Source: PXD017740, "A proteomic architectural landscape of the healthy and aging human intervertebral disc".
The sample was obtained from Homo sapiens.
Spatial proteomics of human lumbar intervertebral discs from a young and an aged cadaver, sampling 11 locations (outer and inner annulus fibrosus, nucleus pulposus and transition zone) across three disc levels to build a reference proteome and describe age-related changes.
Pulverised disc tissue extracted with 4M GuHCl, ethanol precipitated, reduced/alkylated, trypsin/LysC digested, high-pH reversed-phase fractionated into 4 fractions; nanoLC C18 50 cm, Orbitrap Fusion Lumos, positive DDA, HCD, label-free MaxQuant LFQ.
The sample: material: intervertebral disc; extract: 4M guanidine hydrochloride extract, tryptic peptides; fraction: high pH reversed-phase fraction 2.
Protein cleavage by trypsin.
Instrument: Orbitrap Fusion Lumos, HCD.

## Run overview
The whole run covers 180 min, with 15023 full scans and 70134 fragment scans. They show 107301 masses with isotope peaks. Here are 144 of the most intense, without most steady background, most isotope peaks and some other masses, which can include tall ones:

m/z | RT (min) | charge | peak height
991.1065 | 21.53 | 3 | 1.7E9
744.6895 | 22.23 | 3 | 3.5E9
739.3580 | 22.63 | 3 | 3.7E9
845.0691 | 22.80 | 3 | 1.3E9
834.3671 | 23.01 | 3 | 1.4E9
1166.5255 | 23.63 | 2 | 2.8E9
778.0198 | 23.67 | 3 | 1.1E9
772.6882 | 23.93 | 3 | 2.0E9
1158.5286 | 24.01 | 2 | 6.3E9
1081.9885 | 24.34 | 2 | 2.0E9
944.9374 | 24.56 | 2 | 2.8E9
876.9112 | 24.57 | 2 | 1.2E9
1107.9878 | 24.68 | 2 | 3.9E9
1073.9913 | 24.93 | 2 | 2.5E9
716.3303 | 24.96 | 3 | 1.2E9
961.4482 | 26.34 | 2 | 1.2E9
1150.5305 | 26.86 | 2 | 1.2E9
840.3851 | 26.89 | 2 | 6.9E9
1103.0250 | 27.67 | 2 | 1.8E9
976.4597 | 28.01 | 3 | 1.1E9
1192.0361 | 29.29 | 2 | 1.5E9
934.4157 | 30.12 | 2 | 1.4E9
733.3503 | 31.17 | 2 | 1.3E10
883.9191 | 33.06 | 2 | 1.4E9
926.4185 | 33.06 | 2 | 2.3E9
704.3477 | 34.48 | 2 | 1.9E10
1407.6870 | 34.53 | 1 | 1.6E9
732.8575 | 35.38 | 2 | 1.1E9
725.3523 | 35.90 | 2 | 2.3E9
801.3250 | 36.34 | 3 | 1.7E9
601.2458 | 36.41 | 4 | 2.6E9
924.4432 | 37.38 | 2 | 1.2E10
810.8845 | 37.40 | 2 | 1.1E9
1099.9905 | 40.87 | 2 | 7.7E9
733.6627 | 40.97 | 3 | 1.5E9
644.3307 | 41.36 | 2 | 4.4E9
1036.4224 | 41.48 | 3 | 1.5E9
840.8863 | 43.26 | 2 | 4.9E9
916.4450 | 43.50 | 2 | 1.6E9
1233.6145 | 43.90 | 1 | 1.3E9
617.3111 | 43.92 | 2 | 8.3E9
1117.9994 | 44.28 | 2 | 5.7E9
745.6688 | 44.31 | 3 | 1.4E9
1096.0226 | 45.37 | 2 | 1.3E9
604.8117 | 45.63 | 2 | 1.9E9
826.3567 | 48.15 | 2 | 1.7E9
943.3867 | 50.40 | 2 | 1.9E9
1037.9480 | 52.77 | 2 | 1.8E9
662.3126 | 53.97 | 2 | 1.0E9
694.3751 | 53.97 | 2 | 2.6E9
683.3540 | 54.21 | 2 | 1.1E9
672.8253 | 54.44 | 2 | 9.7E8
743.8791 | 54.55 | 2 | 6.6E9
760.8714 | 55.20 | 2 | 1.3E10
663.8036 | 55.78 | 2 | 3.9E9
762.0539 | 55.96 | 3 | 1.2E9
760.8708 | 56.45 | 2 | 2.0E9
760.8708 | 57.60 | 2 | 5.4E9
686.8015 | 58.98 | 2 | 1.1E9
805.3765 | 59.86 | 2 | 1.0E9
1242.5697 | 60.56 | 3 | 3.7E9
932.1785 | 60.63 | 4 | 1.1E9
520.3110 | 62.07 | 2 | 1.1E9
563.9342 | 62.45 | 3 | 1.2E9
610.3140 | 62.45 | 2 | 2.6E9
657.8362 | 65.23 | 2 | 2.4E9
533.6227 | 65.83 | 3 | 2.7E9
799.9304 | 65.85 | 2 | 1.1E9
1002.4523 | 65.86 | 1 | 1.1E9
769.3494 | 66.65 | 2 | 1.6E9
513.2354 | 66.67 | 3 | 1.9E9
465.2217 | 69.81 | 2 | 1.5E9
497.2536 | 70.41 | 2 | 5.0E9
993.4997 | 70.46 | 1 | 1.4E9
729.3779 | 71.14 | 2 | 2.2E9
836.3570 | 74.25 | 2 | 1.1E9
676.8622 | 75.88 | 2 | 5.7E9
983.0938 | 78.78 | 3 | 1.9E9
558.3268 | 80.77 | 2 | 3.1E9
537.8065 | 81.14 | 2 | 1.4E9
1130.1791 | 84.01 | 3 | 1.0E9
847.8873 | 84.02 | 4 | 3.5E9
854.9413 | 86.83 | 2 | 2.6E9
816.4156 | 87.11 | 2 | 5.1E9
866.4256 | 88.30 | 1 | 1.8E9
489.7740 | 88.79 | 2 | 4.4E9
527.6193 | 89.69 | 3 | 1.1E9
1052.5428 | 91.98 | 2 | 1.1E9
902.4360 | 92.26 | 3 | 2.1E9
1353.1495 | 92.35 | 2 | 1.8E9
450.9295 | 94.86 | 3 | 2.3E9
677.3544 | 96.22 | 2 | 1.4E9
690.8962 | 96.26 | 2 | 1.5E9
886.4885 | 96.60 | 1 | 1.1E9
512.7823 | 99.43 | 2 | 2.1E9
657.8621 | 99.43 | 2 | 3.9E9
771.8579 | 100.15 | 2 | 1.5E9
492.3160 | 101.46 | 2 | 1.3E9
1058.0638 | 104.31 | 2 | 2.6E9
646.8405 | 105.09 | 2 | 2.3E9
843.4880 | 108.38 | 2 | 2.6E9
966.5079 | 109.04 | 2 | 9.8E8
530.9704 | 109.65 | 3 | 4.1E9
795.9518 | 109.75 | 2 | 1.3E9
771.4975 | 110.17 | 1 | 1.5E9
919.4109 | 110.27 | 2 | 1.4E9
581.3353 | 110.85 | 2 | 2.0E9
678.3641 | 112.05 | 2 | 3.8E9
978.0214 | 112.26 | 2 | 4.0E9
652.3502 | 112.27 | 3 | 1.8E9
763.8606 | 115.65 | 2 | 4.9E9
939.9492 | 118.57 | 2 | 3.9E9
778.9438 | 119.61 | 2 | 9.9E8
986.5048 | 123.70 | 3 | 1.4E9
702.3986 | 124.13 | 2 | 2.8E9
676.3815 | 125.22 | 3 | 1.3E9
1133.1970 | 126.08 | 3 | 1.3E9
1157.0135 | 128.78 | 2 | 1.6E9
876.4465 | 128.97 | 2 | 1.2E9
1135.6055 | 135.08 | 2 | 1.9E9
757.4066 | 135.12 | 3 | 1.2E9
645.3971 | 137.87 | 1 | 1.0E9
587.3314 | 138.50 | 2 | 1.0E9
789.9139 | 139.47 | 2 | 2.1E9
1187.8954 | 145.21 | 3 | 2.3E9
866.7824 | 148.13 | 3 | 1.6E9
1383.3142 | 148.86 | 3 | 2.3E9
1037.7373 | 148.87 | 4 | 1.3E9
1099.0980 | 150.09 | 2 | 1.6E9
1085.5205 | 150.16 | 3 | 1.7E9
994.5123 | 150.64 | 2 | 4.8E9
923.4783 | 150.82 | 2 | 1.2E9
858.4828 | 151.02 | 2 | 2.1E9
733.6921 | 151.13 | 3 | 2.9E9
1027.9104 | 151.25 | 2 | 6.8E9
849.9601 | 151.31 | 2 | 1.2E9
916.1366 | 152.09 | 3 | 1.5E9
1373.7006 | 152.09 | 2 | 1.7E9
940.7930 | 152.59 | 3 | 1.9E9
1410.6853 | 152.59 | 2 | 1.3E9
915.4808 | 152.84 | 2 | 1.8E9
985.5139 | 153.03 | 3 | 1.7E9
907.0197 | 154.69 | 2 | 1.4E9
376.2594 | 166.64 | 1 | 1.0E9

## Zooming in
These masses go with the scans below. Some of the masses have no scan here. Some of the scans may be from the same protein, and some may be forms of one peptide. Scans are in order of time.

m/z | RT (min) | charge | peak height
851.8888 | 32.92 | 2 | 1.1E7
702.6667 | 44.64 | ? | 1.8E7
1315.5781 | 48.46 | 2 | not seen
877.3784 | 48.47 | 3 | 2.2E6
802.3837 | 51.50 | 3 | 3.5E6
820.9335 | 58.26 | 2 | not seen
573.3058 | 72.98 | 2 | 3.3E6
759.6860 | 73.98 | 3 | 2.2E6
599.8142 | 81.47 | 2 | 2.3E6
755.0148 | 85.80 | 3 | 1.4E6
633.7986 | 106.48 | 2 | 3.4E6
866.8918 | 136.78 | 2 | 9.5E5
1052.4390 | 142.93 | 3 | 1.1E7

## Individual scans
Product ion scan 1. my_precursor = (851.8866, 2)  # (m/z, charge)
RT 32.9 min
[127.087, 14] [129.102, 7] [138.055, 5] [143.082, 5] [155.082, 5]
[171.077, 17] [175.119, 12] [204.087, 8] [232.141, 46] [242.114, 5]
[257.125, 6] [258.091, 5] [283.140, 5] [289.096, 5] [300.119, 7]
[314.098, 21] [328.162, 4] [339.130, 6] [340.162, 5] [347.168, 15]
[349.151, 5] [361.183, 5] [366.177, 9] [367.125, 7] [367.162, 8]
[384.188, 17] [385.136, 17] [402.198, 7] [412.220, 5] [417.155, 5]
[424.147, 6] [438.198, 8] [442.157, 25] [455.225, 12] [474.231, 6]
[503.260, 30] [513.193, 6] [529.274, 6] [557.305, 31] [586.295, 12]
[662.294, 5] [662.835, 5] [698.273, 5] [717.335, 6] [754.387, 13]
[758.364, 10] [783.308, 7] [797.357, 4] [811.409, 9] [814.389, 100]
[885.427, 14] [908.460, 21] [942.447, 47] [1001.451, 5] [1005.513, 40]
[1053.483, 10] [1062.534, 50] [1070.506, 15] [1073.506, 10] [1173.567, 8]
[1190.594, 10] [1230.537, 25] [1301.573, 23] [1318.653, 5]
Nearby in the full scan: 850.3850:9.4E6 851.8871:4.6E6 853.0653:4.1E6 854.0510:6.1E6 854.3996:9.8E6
What each peak is:
- y7, 814.389
- y9, 942.447
- y2, 232.141
- y5, 557.305
- y11, 1230.537
- y12, 1301.573
- b3-H2O, 384.188
- y10, 1070.506
- y3, 347.168
- y8, 885.427
- b4-H2O, 455.225
- y1, 175.119
- y10-NH3, 1053.483
- b3, 402.198
- y6, 717.335
- int(QGA), 257.125
- int(PC(+57.02)), 258.091
- int(AC(+57.02)QG), 417.155
- int(C(+57.02)Q), 289.096
- y7-NH3, 797.357
Peptide candidates:
- ETK(+43.01)AC(+57.02)QGAPC(+57.02)PIDGR 0.85

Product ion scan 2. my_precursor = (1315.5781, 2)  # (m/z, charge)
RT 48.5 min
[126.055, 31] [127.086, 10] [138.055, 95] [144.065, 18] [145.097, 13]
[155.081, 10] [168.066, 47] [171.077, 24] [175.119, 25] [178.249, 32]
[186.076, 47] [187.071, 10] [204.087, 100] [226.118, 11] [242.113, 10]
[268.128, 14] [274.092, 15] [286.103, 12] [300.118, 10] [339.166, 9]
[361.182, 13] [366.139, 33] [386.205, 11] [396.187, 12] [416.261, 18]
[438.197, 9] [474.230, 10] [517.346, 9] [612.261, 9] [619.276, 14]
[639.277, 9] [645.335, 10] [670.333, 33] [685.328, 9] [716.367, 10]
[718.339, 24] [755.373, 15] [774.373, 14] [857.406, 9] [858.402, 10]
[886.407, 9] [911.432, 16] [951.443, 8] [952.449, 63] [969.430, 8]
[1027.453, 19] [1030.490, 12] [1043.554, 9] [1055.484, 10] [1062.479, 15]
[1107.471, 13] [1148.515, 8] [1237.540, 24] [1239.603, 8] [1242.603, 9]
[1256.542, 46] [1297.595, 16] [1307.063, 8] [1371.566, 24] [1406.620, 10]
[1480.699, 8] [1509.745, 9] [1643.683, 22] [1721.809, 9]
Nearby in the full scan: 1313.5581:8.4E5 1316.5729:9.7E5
What each peak is:
- y11, 1256.542
- y1, 175.119
- y12, 1371.566
- y15, 1643.683
- y19^2, 1027.453
- y4, 416.261
- y8, 911.432
- y7, 774.373
- y20^2, 1107.471
- b8, 858.402
- y6, 645.335
- b9-H2O, 969.430
Peptide candidates:
- TLSDC(+57.02)PALEGSQN(+0.98)GC(+57.02)QHENDAAVR 0.90

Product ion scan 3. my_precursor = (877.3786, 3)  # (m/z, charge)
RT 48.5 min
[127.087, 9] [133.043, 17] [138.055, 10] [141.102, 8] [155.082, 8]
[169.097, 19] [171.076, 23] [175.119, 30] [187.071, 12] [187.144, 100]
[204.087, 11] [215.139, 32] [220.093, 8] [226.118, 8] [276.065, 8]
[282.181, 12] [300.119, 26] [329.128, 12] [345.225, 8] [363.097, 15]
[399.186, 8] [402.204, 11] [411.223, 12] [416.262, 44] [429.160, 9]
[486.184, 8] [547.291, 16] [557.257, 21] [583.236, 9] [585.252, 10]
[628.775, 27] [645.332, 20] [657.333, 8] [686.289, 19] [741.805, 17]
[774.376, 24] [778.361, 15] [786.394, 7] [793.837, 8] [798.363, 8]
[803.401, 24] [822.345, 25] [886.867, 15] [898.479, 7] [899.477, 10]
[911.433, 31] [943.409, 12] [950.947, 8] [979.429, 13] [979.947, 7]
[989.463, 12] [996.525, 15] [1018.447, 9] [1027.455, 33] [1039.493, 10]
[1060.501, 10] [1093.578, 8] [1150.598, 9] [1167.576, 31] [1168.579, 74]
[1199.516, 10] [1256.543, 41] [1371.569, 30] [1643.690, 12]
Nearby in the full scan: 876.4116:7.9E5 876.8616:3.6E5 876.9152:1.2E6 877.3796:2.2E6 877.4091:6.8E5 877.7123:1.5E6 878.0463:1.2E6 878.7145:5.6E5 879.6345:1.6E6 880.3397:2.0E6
Same neutral mass as scan 2, in a different charge state and at about the same time. The peaks in common include that scan's y4, y6, y7, y8, y11, y12, y15 and y19^2.
What each peak is:
- a2, 187.144
- y4, 416.262
- y11, 1256.543
- y19^2, 1027.455
- b2, 215.139
- y8, 911.433
- y1, 175.119
- y12, 1371.569
- y11^2, 628.775
- y15^2, 822.345
- y7, 774.376
- y6, 645.332
- y12^2, 686.289
- int(PA), 169.097
- y13-NH3^2, 741.805
- immonium C(cam), 133.043
- y16^2, 886.867
- int(SDC(+57.02)), 363.097
- int(PALE), 411.223
- int(PAL), 282.181
- int(EG), 187.071
- int(C(+57.02)PA), 329.128
- y17^2, 943.409
- y15, 1643.690
- y9, 1039.493
- y10, 1199.516
- y19-H2O^2, 1018.447
- int(DC(+57.02)), 276.065
- y14^2, 793.837
- y3, 345.225
- int(PA-CO), 141.102
- b4-H2O, 399.186
Peptide candidates:
- TLSDC(+57.02)PALEGSQN(+0.98)GC(+57.02)QHENDAAVR 0.99

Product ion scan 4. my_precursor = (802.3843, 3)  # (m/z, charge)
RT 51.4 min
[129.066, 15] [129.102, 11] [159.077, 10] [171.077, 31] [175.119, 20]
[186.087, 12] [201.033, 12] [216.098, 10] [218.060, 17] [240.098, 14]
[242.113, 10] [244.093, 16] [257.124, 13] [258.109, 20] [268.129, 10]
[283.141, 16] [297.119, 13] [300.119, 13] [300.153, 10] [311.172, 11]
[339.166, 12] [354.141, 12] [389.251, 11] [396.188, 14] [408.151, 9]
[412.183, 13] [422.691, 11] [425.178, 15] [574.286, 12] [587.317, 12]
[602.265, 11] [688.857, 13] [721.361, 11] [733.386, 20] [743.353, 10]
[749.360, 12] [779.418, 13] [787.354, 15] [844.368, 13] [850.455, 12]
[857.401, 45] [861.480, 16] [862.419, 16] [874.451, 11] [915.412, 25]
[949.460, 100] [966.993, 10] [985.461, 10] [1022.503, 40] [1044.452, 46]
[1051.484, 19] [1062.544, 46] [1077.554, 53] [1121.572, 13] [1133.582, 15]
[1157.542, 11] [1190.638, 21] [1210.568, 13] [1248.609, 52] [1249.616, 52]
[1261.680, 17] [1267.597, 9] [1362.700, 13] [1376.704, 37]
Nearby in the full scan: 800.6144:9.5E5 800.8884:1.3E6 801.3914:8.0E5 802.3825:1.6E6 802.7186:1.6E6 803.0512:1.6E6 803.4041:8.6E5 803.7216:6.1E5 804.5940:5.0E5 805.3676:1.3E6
What each peak is:
- y8, 949.460
- y11 M+1, 1249.616
- y11, 1248.609
- b10, 1044.452
- y9, 1062.544
- b9, 915.412
- y1, 175.119
- int(GAE), 258.109
- y6, 733.386
- b7, 787.354
- y10, 1133.582
- int(GAE-H2O), 240.098
- b8, 844.368
- int(QGA), 257.124
- b8^2, 422.691
- b11, 1157.542
- y3, 389.251
- int(IN(+0.98)A), 300.153
Peptide candidates:
- KGC(+57.02)QQGQGAEIN(+0.98)AISENTETLR 0.99

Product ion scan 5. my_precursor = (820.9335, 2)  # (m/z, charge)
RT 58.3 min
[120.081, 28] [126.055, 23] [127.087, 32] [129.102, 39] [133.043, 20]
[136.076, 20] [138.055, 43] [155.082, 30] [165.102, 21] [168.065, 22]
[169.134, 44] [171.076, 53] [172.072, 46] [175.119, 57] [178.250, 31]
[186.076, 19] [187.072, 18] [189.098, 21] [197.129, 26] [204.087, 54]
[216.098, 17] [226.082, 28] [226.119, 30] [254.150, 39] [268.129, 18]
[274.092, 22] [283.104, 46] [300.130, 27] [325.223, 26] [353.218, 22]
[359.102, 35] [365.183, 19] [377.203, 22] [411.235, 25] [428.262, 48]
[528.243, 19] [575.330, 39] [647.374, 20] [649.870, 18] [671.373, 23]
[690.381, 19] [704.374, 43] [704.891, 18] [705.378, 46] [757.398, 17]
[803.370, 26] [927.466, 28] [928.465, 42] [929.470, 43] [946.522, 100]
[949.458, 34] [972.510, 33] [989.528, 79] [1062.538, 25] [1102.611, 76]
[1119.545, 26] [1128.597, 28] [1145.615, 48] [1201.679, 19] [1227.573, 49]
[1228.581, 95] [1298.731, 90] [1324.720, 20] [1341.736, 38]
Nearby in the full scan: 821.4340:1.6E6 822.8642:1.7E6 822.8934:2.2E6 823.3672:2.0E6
What each peak is:
- y9, 989.528
- y11, 1145.615
- b3-NH3, 283.104
- b2, 172.072
- y1-H2O, 129.102
- y13, 1341.736
- y11-NH3, 1128.597
- b3, 300.130
- y13^2, 671.373
- y3, 377.203
- y13-NH3, 1324.720
- y6, 690.381
Peptide candidates:
- GNQPVGVGLEAAK(+43.01)TEK 0.25

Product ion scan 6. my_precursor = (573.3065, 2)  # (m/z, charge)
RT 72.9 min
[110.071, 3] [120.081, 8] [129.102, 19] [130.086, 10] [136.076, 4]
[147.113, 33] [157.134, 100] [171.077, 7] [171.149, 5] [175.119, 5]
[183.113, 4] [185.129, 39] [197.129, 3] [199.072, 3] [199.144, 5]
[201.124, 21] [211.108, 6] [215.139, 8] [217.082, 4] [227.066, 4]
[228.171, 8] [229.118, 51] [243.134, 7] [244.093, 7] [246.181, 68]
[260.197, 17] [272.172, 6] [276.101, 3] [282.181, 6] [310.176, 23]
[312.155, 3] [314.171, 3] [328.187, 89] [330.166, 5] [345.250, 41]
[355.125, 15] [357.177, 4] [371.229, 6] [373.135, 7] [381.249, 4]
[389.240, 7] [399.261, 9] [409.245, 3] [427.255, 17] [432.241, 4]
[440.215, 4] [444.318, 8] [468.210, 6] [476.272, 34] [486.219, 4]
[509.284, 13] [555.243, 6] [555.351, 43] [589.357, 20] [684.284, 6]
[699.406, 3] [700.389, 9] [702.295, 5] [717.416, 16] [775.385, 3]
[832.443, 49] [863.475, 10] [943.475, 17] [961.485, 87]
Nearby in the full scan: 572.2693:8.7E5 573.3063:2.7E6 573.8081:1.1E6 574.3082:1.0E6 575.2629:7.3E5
What each peak is:
- a2, 157.134
- y8, 961.485
- y7, 832.443
- b2, 185.129
- y4, 476.272
- y1, 147.113
- int(LS), 201.124
- y5, 589.357
- y1-H2O, 129.102
- y8-H2O, 943.475
- y2, 260.197
- y6, 717.416
- int(EDQ-H2O), 355.125
- y1-NH3, 130.086
- y6-NH3, 700.389
- int(LE-CO), 215.139
- int(EDQ), 373.135
- int(DQ), 244.093
- int(LE), 243.134
- y3, 389.240
- y3-H2O, 371.229
- int(LSE), 330.166
- int(LEDQ), 486.219
- int(SE), 217.082
- int(DQL), 357.177
- int(LS-H2O), 183.113
- int(SE-H2O), 199.072
- b3, 314.171
- y6-H2O, 699.406
- int(LSE-H2O), 312.155
Peptide candidates:
- ALEDQLSEIK 0.99

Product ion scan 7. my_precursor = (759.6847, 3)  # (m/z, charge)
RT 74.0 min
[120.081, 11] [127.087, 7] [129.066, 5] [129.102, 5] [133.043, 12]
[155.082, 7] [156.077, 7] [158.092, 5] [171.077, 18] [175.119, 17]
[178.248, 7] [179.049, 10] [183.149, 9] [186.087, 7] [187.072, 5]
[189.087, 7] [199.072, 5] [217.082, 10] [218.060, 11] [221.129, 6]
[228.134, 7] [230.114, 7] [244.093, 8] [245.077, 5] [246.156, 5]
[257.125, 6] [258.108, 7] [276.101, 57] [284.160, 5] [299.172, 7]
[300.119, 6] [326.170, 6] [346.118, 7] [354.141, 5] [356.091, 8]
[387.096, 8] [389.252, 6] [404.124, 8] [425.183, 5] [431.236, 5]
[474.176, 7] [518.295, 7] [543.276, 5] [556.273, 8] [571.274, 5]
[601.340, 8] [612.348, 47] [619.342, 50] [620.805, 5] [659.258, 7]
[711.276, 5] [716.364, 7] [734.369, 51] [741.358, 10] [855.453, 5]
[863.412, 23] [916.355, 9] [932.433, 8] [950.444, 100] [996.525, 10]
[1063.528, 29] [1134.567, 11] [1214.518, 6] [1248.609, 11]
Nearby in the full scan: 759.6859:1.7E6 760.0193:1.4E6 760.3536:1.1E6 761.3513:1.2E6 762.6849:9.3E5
Against scan 4, the neutral mass is about 128.10 Da lighter. The peaks in common include scan 4's y1, y3 and y11. Shifted by that mass: scan 4's b7 to 659.258 (b6 here), b10 to 916.355 (b9 here).
What each peak is:
- y8, 950.444
- y6, 734.369
- y5, 619.342
- y9, 1063.528
- y7, 863.412
- y1, 175.119
- immonium C(cam), 133.043
- y10, 1134.567
- y11, 1248.609
- b2, 218.060
- int(SE), 217.082
- b9, 916.355
- y8-H2O, 932.433
- y6-H2O, 716.364
- int(SE-CO), 189.087
- y4, 518.295
- b6, 659.258
- b4, 474.176
- int(INA), 299.172
- b3, 346.118
- int(QG), 186.087
- int(IN), 228.134
- int(GAE), 258.108
- b12, 1214.518
- int(QQ), 257.125
- y3, 389.252
- y1-NH3, 158.092
- int(SE-H2O), 199.072
- int(EN(+0.98)), 245.077
- int(GA), 129.066
Peptide candidates:
- GC(+57.02)QQGQGAEINAISEN(+0.98)TETLR 0.99

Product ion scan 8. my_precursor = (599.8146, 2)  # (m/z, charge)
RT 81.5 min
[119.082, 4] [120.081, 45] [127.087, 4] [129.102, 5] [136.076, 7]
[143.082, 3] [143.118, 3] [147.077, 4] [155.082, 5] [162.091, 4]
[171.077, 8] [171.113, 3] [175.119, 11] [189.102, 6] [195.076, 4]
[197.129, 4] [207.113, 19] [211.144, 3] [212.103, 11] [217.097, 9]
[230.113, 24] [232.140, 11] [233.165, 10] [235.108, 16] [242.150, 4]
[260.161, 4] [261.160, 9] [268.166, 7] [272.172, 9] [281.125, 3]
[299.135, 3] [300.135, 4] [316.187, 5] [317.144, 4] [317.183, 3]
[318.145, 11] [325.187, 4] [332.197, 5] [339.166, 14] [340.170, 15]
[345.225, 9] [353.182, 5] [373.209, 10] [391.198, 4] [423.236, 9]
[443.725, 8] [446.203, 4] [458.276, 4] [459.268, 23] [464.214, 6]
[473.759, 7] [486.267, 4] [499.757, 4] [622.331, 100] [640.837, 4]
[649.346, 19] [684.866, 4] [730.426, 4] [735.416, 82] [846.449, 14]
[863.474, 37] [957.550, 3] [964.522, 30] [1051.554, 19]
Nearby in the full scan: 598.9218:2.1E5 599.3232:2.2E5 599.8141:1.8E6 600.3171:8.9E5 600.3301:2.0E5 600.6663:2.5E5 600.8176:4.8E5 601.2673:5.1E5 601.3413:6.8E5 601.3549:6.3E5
What each peak is:
- y5, 622.331
- y6, 735.416
- immonium F, 120.081
- y7, 863.474
- y8, 964.522
- int(TQ), 230.113
- y4, 459.268
- a2, 207.113
- y9, 1051.554
- b2, 235.108
- y7-NH3, 846.449
- y1, 175.119
- y2, 232.140
- b3-H2O, 318.145
- int(TQ-H2O), 212.103
- b2-H2O, 217.097
- y3, 345.225
- immonium Y, 136.076
- y8-H2O^2, 473.759
- b4, 464.214
- int(QI), 242.150
- b4-H2O, 446.203
- int(STQ), 317.144
- int(IYN), 391.198
- int(STQ-H2O), 299.135
- int(LG), 171.113
- int(LG-CO), 143.118
Peptide candidates:
- FSTQIYNLGR 0.99

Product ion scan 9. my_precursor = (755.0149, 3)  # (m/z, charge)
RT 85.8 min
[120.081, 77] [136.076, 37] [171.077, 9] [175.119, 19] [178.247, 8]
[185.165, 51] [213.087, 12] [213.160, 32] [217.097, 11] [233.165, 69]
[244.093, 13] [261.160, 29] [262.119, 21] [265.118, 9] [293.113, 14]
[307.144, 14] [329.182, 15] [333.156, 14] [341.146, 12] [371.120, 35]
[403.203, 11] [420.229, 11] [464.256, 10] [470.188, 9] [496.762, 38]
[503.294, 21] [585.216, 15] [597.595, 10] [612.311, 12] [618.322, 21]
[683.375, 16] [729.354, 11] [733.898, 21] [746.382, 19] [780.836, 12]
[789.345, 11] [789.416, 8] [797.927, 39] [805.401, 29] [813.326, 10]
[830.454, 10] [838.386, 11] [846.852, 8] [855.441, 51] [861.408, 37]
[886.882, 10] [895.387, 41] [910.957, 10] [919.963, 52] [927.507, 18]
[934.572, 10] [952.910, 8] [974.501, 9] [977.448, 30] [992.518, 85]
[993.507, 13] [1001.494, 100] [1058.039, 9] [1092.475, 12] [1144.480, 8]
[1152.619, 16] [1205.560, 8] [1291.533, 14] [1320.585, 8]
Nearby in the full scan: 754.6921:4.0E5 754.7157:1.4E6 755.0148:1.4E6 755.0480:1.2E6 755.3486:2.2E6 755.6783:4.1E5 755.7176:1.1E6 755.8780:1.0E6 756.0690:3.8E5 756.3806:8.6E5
What each peak is:
- immonium F, 120.081
- a2, 185.165
- y16^2, 895.387
- b2, 213.160
- y9, 977.448
- y7, 805.401
- int(PDQED), 585.216
- y2, 307.144
- int(PDQ), 341.146
- y14-NH3^2, 780.836
- y10, 1092.475
- y3, 420.229
- y7^2, 403.203
- y14^2, 789.345
- y16-NH3^2, 886.882
- int(PDQE), 470.188
- y12, 1320.585
- y11, 1205.560
Peptide candidates:
- LVFNPDQEDLDGDGRGDIC(+57.02)K 0.99

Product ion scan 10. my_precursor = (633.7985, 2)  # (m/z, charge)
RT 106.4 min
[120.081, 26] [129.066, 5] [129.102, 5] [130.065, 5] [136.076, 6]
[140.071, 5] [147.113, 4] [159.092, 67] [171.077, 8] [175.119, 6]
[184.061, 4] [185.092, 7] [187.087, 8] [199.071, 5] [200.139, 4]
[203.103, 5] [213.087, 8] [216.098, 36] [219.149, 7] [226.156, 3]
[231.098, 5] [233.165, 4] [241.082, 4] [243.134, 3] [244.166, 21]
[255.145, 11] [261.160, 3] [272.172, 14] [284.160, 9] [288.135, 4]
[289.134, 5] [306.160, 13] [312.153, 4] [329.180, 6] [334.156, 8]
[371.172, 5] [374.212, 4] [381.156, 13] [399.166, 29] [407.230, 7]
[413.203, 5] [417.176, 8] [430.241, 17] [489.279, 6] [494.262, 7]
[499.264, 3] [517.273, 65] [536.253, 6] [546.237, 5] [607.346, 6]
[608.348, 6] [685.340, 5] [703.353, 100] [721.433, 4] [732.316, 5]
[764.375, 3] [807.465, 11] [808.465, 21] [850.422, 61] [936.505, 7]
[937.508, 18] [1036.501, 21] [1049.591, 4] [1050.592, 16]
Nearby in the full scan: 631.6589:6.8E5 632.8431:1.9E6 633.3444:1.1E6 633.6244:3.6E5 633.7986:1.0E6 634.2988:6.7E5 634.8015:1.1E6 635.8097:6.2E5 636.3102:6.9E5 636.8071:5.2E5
What each peak is:
- y6, 703.353
- immonium W, 159.092
- y5, 517.273
- y7, 850.422
- b3-H2O, 399.166
- immonium F, 120.081
- y8, 1036.501
- y4, 430.241
- y2, 272.172
- int(WF-CO), 306.160
- y2-NH3, 255.145
- b3, 417.176
- int(WF), 334.156
- b2-H2O, 213.087
- y1, 175.119
- a2, 203.103
- b5-H2O, 732.316
- y6-H2O, 685.340
- b2, 231.098
- b4-H2O, 546.237
- int(TW), 288.135
- y5-H2O, 499.264
Peptide candidates:
- ETWFWSGTPR 0.99
Likely also present: TNLESILSYPK [z=2] - y1 147.113, b2 216.098, y2 244.166, b3 329.180, y3 407.230, y4 494.262, y5 607.346, y7 807.465, y8 936.505, y9 1049.591

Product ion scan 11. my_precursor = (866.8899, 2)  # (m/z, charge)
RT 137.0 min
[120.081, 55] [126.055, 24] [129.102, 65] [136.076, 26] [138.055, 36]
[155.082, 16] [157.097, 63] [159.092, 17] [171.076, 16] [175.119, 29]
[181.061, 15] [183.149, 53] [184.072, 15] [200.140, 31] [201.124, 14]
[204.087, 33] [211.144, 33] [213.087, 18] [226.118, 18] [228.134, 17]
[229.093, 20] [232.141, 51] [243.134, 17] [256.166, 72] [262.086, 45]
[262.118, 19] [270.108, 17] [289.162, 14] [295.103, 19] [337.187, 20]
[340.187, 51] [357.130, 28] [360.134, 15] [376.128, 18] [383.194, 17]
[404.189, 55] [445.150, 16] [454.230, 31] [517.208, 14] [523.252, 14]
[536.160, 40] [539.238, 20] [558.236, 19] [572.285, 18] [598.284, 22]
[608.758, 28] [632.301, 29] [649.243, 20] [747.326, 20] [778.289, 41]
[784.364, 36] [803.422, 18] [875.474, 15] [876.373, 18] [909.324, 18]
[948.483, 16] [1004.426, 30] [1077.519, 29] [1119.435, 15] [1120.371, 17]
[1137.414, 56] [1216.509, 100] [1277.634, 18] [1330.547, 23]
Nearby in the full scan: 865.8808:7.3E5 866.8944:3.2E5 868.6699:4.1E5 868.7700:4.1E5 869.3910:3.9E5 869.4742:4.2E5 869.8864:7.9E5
What each peak is:
- y11, 1216.509
- b2, 256.166
- a1, 129.102
- b1, 157.097
- immonium F, 120.081
- y4, 404.189
- y2, 232.141
- y9, 1004.426
- y6, 632.301
- y1, 175.119
- y11^2, 608.758
- y12, 1330.547
- y7, 747.326
- y8, 876.373
Peptide candidates:
- (+43.01)-LVFNPDQEDLDGDGR 0.90

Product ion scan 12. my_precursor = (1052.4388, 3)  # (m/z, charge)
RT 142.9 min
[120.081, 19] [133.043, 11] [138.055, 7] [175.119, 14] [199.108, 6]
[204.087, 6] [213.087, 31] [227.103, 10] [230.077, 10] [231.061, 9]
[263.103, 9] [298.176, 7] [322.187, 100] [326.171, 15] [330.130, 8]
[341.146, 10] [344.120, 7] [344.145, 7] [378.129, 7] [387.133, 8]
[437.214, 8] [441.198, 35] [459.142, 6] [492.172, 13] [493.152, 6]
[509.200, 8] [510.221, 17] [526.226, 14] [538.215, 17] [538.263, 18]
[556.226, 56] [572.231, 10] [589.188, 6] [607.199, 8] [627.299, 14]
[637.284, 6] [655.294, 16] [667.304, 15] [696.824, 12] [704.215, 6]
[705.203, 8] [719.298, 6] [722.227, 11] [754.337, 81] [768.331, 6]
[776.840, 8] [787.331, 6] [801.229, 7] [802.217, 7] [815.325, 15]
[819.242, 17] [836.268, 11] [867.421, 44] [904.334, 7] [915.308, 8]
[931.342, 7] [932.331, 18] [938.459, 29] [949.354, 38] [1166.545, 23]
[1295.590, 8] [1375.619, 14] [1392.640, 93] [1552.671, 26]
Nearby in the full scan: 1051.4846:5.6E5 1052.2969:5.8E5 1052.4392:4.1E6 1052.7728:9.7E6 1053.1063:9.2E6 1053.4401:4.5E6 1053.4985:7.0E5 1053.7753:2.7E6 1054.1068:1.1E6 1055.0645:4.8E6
What each peak is:
- y2, 322.187
- y12, 1392.640
- y6, 754.337
- int(PDIDD), 556.226
- y7, 867.421
- b8, 949.354
- int(PDID), 441.198
- int(PD), 213.087
- y8, 938.459
- y13, 1552.671
- y10, 1166.545
- immonium F, 120.081
- y4, 538.263
- b8-NH3, 932.331
- b7-NH3, 819.242
- int(PDIDDV), 655.294
- y5, 667.304
- int(IPD), 326.171
- int(PENNA), 526.226
- y12-NH3, 1375.619
- y1, 175.119
- int(DFDN), 492.172
- y12^2, 696.824
- immonium C(cam), 133.043
- b6, 722.227
- b7, 836.268
- int(PE), 227.103
- int(DN), 230.077
- int(PEN), 341.146
- b2, 231.061
- int(DF), 263.103
- y11, 1295.590
- int(C(+57.02)PE), 387.133
- int(DDV), 330.130
- b6-NH3, 705.203
- y3, 437.214
- y13^2, 776.840
- b5, 607.199
- b3, 378.129
- int(NDN), 344.120
- int(DID), 344.145
- b8-H2O, 931.342
- b5-H2O, 589.188
- int(PE-CO), 199.108
- b6-H2O, 704.215
- b4, 493.152
- y13-NH3^2, 768.331
Peptide candidates:
- DDFDNDNIPDIDDVC(+57.02)PENNAISETDFR 0.99

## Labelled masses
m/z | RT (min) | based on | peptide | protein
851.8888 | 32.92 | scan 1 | ETK(+43.01)AC(+57.02)QGAPC(+57.02)PIDGR | THBS2
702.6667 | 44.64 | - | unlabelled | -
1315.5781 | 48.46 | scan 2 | TLSDC(+57.02)PALEGSQN(+0.98)GC(+57.02)QHENDAAVR | LOXL4
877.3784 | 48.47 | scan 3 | TLSDC(+57.02)PALEGSQN(+0.98)GC(+57.02)QHENDAAVR | LOXL4
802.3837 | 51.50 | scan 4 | KGC(+57.02)QQGQGAEIN(+0.98)AISENTETLR | THBS2
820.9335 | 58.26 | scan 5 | GNQPVGVGLEAAK(+43.01)TEK (only a guess) | THBS2, if the peptide is right
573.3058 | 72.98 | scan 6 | ALEDQLSEIK | MYH1
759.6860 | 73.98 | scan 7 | GC(+57.02)QQGQGAEINAISEN(+0.98)TETLR | THBS2
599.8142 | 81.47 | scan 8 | FSTQIYNLGR | LOXL4
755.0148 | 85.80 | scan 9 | LVFNPDQEDLDGDGRGDIC(+57.02)K | THBS2
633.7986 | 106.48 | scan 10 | ETWFWSGTPR | LOXL4
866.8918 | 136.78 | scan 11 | (+43.01)-LVFNPDQEDLDGDGR | THBS2
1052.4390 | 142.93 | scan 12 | DDFDNDNIPDIDDVC(+57.02)PENNAISETDFR | THBS2

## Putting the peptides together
- Scans 1, 4, 7, 9, 11 and 12: 6 peptides of Thrombospondin-2 (THBS2, P35442). These scans cover residues 224-245, 482-496 and 914-960 of its 1172 residues. Scan 5 may belong here too.
- Scans 2, 3, 8 and 10: 3 peptides of Lysyl oxidase homolog 4 (LOXL4, Q96JB6). These scans cover residues 386-409, 477-486 and 584-593 of its 756 residues.